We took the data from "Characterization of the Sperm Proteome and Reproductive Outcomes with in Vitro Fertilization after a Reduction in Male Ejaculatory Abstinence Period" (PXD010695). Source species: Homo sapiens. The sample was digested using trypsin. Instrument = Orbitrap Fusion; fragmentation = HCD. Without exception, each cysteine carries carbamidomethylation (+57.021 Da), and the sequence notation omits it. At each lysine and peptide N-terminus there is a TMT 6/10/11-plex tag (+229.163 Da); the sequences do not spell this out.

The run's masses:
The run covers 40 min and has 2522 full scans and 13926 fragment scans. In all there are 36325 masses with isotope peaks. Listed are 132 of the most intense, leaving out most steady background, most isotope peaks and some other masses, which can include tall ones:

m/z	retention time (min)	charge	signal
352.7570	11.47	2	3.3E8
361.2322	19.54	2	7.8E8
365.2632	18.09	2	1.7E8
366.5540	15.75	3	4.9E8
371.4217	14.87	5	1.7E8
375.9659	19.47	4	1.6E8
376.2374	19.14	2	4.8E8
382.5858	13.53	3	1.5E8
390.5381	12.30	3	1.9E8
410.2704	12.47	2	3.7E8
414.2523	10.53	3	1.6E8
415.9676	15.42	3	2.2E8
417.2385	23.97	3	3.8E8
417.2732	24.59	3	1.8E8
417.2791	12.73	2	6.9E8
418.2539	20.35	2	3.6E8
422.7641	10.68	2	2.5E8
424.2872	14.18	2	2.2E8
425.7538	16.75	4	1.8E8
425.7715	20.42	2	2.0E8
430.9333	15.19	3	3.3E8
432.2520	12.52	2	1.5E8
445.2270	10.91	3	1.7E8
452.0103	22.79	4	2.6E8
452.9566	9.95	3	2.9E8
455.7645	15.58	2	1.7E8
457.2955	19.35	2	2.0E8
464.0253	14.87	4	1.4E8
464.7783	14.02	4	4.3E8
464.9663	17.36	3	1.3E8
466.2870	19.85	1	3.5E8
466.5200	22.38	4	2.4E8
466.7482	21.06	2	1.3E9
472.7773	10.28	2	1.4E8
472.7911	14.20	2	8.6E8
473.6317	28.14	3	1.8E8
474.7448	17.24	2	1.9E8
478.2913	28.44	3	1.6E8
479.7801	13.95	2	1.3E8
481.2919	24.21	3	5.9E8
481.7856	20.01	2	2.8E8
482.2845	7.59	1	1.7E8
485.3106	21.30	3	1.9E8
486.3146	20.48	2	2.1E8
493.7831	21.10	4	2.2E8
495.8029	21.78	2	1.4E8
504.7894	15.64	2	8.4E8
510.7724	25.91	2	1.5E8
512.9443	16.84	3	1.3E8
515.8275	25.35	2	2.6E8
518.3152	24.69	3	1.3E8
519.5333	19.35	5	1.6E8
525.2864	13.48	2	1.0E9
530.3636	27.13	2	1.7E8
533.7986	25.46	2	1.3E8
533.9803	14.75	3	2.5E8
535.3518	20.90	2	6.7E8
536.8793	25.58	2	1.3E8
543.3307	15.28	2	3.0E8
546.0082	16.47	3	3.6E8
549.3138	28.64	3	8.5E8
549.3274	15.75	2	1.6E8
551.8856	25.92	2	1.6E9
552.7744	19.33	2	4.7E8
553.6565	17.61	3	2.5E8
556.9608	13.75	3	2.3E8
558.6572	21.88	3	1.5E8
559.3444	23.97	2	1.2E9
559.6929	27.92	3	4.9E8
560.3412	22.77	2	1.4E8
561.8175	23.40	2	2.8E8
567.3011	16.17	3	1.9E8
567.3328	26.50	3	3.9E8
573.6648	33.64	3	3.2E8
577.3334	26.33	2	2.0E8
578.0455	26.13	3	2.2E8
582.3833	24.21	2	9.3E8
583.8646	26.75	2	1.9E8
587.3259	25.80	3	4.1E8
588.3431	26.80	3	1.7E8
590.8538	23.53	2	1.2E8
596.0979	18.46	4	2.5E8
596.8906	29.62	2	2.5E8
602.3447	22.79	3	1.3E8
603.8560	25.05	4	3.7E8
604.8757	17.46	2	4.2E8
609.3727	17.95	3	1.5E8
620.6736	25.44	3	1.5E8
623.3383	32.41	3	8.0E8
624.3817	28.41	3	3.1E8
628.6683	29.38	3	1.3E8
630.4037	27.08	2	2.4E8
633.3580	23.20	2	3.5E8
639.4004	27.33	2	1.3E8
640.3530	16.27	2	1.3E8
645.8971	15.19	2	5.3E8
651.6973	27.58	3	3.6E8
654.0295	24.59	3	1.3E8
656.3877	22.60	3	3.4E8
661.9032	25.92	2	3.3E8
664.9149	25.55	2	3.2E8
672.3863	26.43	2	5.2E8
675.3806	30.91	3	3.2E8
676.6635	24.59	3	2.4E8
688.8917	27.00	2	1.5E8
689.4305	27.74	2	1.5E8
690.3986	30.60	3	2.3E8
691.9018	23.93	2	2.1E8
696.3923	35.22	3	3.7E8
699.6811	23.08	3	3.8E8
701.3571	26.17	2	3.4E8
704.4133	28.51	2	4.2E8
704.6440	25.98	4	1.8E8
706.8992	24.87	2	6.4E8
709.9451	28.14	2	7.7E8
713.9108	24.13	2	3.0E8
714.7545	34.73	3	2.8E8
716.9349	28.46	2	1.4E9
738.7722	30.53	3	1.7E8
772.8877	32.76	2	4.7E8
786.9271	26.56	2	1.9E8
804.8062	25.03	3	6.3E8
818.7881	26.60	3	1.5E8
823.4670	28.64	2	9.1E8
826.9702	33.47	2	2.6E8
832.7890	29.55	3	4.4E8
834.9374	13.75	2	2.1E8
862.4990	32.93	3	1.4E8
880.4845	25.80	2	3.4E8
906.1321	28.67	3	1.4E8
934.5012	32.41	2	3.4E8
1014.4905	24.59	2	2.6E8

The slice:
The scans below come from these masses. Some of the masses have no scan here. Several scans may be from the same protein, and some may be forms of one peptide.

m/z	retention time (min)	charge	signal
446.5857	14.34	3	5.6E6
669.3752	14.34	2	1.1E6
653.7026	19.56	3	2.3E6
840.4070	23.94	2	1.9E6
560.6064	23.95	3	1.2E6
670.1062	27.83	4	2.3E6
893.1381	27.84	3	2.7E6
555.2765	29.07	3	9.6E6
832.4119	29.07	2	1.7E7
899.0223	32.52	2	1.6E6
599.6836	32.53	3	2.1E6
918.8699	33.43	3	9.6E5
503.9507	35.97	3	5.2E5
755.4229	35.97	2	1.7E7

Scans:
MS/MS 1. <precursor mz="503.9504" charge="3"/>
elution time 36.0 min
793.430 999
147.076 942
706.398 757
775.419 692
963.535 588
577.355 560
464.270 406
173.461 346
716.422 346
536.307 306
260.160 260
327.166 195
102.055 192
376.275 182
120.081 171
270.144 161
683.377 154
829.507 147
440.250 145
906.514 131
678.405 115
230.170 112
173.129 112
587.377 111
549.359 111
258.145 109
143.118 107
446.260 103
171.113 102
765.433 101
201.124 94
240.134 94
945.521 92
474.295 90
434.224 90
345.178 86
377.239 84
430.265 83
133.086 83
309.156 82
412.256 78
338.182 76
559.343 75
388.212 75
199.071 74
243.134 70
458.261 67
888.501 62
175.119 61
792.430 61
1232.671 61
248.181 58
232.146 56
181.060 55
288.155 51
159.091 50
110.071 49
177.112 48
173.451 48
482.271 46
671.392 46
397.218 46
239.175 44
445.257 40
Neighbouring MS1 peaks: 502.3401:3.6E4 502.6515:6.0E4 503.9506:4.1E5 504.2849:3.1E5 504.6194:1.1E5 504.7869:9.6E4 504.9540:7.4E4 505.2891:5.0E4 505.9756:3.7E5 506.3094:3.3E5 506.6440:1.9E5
Identified fragments:
147.076	y1 +Q
260.160	y2 +L
434.224	y4 +SS
377.239	b1 +F
464.270	b2 +S
577.355	b3 +L
706.398	b4 +E
793.430	b5 +S
906.514	b6 +L
963.535	b7 +G
243.134	y2-17
446.260	b2-18
559.343	b3-18
775.419	b5-18
888.501	b6-18
945.521	b7-18
1232.671	b10-18
549.359	a3
678.405	a4
765.433	a5
143.118	internal LG-28
171.113	internal LG
173.129	internal SL-28
201.124	internal SL
240.134	internal SLG-18
258.145	internal SLG
270.144	internal ISS-18
288.155	internal ISS
345.178	internal GISS
102.055	immonium E
120.081	immonium F
230.170	intact tag
Suggested sequence: FSLESLGISSLQ - 0.99

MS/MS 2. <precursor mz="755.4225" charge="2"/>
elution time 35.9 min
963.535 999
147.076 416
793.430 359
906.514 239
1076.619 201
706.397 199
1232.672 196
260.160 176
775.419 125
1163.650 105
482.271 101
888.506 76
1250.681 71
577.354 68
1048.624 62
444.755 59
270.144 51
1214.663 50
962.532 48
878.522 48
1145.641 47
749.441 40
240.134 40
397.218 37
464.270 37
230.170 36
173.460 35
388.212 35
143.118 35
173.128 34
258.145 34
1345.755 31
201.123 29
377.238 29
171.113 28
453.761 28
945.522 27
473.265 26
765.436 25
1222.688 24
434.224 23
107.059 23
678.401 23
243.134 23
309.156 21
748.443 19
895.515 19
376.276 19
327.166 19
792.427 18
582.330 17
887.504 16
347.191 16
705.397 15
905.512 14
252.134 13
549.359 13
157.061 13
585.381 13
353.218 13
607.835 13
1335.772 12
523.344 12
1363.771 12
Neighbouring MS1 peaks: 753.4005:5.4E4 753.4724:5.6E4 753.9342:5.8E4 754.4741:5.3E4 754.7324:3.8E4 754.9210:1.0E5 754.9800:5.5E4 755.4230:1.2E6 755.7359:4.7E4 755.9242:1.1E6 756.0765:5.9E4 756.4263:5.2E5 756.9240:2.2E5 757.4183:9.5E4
The same neutral mass as scan 1, at another charge and at about the same time. Shared peaks include scan 1's b3, b4, b5, b6, b7, y1, y2 and y4.
Identified fragments:
147.076	y1 +Q
260.160	y2 +L
347.191	y3 +S
434.224	y4 +S
377.238	b1 +F
464.270	b2 +S
577.354	b3 +L
706.397	b4 +E
793.430	b5 +S
906.514	b6 +L
963.535	b7 +G
1076.619	b8 +I
1163.650	b9 +S
1250.681	b10 +S
1363.771	b11 +L
243.134	y2-17
775.419	b5-18
888.506	b6-18
945.522	b7-18
1145.641	b9-18
1232.672	b10-18
1345.755	b11-18
549.359	a3
678.401	a4
765.436	a5
878.522	a6
1048.624	a8
1222.688	a10
1335.772	a11
143.118	internal LG-28
171.113	internal LG
173.128	internal SL-28
201.123	internal SL
240.134	internal SLG-18
258.145	internal SLG
230.170	intact tag
Suggested sequence: FSLESLGISSLQ - 0.99

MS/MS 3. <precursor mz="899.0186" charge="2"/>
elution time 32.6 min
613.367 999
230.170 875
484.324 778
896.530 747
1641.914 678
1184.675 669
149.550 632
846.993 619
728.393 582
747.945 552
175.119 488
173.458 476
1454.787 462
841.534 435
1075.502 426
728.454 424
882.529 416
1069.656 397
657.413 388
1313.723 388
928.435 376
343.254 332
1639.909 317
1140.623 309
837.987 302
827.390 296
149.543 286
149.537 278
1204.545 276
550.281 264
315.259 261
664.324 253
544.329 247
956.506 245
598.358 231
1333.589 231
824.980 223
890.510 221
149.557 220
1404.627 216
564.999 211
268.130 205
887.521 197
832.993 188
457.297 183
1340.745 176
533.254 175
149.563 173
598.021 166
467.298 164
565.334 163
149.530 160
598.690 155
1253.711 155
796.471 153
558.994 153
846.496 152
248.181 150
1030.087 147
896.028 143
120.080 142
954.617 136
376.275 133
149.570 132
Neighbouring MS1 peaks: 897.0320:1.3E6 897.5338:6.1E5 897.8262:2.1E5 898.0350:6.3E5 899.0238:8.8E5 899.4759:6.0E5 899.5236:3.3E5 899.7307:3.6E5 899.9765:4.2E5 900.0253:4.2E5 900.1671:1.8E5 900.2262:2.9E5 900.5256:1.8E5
Identified fragments:
175.119	y1 +R
484.324	y4 +PVI
613.367	y5 +E
728.393	y6 +D
956.506	y8 +LD
1140.623	y10 +AI
1253.711	y11 +L
1340.745	y12 +S
1454.787	y13 +N
343.254	b1 +I
457.297	b2 +N
544.329	b3 +S
657.413	b4 +L
728.454	b5 +A
841.534	b6 +I
954.617	b7 +L
1184.675	b9 +DD
1313.723	b10 +E
467.298	y4-17
315.259	a1
890.510	precursor-17^2
230.170	intact tag
Suggested sequence: INSLAILDDEPVIR - 0.99

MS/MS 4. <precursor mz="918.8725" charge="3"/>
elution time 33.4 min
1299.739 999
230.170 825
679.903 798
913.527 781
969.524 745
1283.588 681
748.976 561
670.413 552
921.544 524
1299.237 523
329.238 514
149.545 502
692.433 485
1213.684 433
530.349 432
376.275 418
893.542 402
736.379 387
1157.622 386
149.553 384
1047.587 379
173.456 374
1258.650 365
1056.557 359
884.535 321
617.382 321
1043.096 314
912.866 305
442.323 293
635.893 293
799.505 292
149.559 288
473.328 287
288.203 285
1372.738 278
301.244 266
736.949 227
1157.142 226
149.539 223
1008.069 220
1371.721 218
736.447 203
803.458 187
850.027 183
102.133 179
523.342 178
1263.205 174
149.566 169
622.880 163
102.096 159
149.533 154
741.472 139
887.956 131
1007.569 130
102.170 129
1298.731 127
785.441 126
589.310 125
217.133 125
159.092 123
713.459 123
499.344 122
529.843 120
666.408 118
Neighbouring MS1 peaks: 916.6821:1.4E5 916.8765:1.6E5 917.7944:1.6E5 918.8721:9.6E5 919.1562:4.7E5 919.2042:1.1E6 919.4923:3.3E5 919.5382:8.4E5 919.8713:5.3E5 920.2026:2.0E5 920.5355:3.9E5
Identified fragments:
376.275	y1 +K
523.342	y2 +F
670.413	y3 +F
785.441	y4 +D
969.524	y6 +PS
1056.557	y7 +S
1258.650	y9 +TT
921.544	y12^2 +KIL
1007.569	y14^2 +GD
1157.142	y17^2 +GLE
1213.684	y18^2 +I
329.238	b1 +V
442.323	b2 +I
499.344	b3 +G
741.472	b5 +LE
913.527	b7 +GD
635.893	b8^2 +K
692.433	b9^2 +I
748.976	b10^2 +L
799.505	b11^2 +T
850.027	b12^2 +T
893.542	b13^2 +S
1043.096	b16^2 +PSD
884.535	b13-18^2
301.244	a1
912.866	precursor-18^3
230.170	intact tag
1008.069	y14^2 isotope
Suggested sequence: VIGLEGDKILTTSPSDFFK - 0.99

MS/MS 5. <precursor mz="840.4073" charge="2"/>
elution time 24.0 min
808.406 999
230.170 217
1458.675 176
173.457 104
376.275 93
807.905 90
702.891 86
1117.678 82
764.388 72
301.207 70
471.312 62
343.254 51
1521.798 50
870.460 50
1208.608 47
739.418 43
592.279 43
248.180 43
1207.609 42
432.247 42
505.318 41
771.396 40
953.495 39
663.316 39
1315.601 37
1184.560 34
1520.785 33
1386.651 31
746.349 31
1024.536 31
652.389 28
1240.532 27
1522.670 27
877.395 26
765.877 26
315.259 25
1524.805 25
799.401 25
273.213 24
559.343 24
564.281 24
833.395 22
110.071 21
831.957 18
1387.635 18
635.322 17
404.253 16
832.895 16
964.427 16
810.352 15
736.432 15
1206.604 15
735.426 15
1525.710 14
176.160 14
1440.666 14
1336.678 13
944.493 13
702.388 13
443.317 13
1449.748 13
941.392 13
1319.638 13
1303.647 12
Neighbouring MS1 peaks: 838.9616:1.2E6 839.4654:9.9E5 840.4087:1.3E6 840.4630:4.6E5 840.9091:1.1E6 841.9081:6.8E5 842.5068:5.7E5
Identified fragments:
376.275	y1 +K
505.318	y2 +E
652.389	y3 +F
739.418	y4 +S
870.460	y5 +M
301.207	b1 +A
432.247	b2 +M
592.279	b3 +C
663.316	b4 +A
810.352	b5 +M[Oxidation]
941.392	b6 +M
953.495	y6-64
1024.536	y7-64
1184.560	y8-64
1315.601	y9-64
746.349	b5-64
877.395	b6-64
964.427	b7-64
1240.532	b9-64
273.213	a1
404.253	a2
564.281	a3
635.322	a4
808.406	precursor-64^2
230.170	intact tag
Suggested sequence: AMCAM[Oxidation]MSFEK - 0.99

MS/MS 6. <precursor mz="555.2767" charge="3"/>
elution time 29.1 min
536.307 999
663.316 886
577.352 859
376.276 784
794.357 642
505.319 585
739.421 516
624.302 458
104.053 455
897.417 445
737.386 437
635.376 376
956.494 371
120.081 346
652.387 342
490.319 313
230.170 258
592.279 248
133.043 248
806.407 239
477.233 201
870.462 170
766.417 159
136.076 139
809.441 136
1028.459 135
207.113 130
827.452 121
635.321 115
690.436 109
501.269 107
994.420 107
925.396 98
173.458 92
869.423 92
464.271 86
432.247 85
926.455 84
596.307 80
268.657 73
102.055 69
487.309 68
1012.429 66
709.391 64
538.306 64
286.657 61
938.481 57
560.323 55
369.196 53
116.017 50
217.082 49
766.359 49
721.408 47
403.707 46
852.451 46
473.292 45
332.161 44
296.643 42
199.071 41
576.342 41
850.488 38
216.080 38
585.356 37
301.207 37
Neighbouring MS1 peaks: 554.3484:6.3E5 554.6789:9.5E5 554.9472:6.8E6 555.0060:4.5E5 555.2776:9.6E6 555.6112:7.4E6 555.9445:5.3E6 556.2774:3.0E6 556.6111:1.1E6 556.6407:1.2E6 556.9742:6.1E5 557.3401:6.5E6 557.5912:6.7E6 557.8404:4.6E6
Relative to scan 5, this peptide measures about 15.99 Da lighter. Recurring here: scan 5's b2, b3, b4, y1, y2, y3, y4 and y5. Shifted by that mass: scan 5's b5 to 794.357, b6 to 925.396.
Identified fragments:
376.276	y1 +K
505.319	y2 +E
652.387	y3 +F
739.421	y4 +S
870.462	y5 +M
301.207	b1 +A
432.247	b2 +M
592.279	b3 +C
663.316	b4 +A
794.357	b5 +M
925.396	b6 +M
1012.429	b7 +S
487.309	y2-18
721.408	y4-18
852.451	y5-18
994.420	b7-18
635.321	a4
766.359	a5
102.055	immonium E
104.053	immonium M
120.081	immonium F
133.043	immonium C(cam)
230.170	intact tag
Suggested sequence: AMCAMMSFEK - 0.99

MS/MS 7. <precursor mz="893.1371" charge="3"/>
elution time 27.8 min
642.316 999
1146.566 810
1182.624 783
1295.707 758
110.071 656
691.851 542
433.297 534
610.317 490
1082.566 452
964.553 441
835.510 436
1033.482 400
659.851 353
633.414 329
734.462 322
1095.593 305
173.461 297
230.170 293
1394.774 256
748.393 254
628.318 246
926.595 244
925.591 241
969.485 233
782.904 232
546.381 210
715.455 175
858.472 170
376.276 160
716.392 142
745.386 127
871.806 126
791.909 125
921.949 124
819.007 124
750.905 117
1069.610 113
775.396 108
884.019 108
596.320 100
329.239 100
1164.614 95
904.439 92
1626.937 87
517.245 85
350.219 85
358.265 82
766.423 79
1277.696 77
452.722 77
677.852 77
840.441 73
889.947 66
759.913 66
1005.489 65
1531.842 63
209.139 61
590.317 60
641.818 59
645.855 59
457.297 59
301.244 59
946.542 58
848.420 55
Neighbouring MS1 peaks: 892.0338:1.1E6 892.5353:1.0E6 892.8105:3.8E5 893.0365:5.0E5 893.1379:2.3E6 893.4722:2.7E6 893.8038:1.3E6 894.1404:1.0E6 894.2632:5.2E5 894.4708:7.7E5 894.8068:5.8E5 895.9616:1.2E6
Identified fragments:
376.276	y1 +K
433.297	y2 +G
546.381	y3 +I
633.414	y4 +S
734.462	y5 +T
835.510	y6 +T
964.553	y7 +E
1095.593	y8 +M
1182.624	y9 +S
1295.707	y10 +I
1394.774	y11 +V
1531.842	y12 +H
766.423	y12^2
590.317	b3 +M[Oxidation]VN
775.396	b5 +GQ
904.439	b6 +E
1033.482	b7 +E
1146.566	b8 +L
642.316	b9^2 +H
691.851	b10^2 +V
748.393	b11^2 +I
791.909	b12^2 +S
921.949	b14^2 +ME
358.265	y1-18
946.542	y7-18
1164.614	y9-18
1277.696	y10-18
840.441	b6-64
969.485	b7-64
1082.566	b8-64
782.904	b12-18^2
848.420	b13-18^2
1005.489	a7
871.806	precursor-64^3
350.219	internal LHV
110.071	immonium H
230.170	intact tag
Suggested sequence: M[Oxidation]VNGQEELHVISMETTSIGK - 0.99
Probable co-eluting peptide: VQQCIPLPLKE/2 at m/z 892.04, with b2 457.297, y4 715.455, b4 745.386, b5 858.472, y6 925.591

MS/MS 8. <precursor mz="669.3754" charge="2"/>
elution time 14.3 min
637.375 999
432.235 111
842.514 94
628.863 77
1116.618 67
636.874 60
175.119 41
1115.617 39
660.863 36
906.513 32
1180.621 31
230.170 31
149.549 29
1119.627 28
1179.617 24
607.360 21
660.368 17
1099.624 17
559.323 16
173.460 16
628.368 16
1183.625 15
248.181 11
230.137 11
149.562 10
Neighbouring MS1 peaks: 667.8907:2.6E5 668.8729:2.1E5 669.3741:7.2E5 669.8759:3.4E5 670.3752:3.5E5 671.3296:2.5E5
Identified fragments:
175.119	y1 +R
432.235	y3 +WA
906.513	b4
842.514	b4-64
1099.624	b6-64
637.375	precursor-64^2
660.368	precursor-18^2
660.863	precursor-17^2
230.170	intact tag
Suggested sequence: M[Oxidation]KGDWAR - 0.90

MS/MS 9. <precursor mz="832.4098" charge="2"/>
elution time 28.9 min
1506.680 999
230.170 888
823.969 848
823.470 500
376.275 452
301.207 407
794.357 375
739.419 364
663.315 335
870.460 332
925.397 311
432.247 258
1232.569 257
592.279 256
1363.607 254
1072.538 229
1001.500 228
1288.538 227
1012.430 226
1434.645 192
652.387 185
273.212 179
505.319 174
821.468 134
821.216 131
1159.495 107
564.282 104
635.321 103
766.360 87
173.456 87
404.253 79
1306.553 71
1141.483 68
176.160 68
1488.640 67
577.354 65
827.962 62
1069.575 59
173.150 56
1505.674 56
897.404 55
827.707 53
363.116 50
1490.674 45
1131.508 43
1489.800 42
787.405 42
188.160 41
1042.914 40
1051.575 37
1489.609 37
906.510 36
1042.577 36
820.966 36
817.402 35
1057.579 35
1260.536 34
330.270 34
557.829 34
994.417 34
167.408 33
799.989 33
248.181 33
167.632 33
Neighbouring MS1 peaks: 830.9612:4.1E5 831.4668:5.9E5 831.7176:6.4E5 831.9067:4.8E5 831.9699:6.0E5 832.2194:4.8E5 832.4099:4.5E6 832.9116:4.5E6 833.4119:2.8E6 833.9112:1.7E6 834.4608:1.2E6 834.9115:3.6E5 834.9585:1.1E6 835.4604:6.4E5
Same neutral mass as scan 6, in a different charge state and at about the same time. Shared peaks include scan 6's b5, b6, b7, y1, y2, y3, y4 and y5.
Identified fragments:
376.275	y1 +K
505.319	y2 +E
652.387	y3 +F
739.419	y4 +S
870.460	y5 +M
1001.500	y6 +M
1072.538	y7 +A
1232.569	y8 +C
1363.607	y9 +M
301.207	b1 +A
432.247	b2 +M
592.279	b3 +C
663.315	b4 +A
794.357	b5 +M
925.397	b6 +M
1012.430	b7 +S
1159.495	b8 +F
1288.538	b9 +E
994.417	b7-18
1141.483	b8-18
273.212	a1
404.253	a2
564.282	a3
635.321	a4
766.360	a5
897.404	a6
1131.508	a8
363.116	internal MCA
230.170	intact tag
Suggested sequence: AMCAMMSFEK - 0.99

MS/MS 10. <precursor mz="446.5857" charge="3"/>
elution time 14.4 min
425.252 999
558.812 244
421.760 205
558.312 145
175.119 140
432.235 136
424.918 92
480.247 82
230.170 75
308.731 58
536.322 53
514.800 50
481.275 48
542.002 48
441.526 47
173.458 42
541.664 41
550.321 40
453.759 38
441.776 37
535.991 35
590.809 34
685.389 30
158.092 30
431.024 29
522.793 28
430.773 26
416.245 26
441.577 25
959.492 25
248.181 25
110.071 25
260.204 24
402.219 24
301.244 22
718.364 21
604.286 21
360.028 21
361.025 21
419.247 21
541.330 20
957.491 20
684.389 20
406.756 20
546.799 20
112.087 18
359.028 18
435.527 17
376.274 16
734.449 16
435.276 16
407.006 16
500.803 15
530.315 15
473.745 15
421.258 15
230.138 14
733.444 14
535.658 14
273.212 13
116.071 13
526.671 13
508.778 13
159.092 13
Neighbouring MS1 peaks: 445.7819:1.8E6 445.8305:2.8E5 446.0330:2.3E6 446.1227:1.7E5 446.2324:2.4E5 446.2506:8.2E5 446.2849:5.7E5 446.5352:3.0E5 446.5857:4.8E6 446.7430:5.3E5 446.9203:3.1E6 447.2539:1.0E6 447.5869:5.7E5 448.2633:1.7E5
Identified fragments:
175.119	y1 +R
432.235	y3 +WA
604.286	y5 +GD
481.275	y6^2 +K
453.759	b4^2
546.799	b5^2 +W
158.092	y1-17
425.252	precursor-64^3
112.087	immonium R-17
159.092	immonium W
230.170	intact tag
Suggested sequence: M[Oxidation]KGDWAR - 0.90

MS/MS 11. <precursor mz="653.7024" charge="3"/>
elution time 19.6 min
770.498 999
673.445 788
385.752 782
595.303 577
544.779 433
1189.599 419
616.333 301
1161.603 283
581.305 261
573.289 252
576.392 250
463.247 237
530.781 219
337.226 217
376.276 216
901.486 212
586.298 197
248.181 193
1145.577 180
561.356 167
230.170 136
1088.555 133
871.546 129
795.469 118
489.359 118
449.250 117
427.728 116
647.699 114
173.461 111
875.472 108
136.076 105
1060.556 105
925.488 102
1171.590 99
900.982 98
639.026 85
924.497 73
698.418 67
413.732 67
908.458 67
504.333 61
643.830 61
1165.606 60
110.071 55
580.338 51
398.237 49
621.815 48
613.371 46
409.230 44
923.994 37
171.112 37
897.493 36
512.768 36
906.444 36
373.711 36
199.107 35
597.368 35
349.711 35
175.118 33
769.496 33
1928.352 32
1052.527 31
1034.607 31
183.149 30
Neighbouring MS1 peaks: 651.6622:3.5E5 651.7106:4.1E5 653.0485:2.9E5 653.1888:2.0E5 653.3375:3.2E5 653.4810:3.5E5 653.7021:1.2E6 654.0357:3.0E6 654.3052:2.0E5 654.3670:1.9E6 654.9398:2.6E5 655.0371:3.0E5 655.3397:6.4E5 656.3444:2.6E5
Identified fragments:
376.276	y1 +K
489.359	y2 +L
576.392	y3 +S
673.445	y4 +P
337.226	y4^2
770.498	y5 +P
385.752	y5^2
871.546	y6 +T
1034.607	y7 +Y
597.368	b3 +RPN
427.728	b5^2 +PC
925.488	b6 +A
463.247	b6^2
1088.555	b7 +Y
544.779	b7^2
1189.599	b8 +T
595.303	b8^2
643.830	b9^2 +P
580.338	b3-17
908.458	b6-17
1171.590	b8-18
586.298	b8-18^2
897.493	a6
1060.556	a7
1161.603	a8
647.699	precursor-18^3
171.112	internal TP-28
199.107	internal TP
136.076	immonium Y
230.170	intact tag
Suggested sequence: RPNPCAYTPPSLK - 0.99

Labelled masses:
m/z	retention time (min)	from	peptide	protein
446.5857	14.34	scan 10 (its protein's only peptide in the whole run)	M[Oxidation]KGDWAR	PLPP1 (rests on one peptide)
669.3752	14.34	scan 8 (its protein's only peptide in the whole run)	M[Oxidation]KGDWAR	PLPP1 (rests on one peptide)
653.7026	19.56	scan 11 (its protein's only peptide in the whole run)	RPNPCAYTPPSLK	PPP1R1B (rests on one peptide)
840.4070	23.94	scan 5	AMCAM[Oxidation]MSFEK	TGM4
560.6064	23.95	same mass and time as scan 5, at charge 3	AMCAM[Oxidation]MSFEK	TGM4
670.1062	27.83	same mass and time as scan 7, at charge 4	M[Oxidation]VNGQEELHVISMETTSIGK	TGM4
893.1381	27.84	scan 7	M[Oxidation]VNGQEELHVISMETTSIGK	TGM4
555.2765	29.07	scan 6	AMCAMMSFEK	TGM4
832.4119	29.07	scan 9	AMCAMMSFEK	TGM4
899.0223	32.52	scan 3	INSLAILDDEPVIR	TGM4
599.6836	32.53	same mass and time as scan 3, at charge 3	INSLAILDDEPVIR	TGM4
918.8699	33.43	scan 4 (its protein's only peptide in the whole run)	VIGLEGDKILTTSPSDFFK	IMMP1L (rests on one peptide)
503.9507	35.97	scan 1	FSLESLGISSLQ	TGM4
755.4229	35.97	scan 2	FSLESLGISSLQ	TGM4

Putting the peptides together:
- Scans 1, 2, 3, 5, 6, 7 and 9: 4 peptides of Protein-glutamine gamma-glutamyltransferase 4 (TGM4, P49221). These scans cover residues 215-224, 400-419, 549-562 and 622-633 of its 684 residues.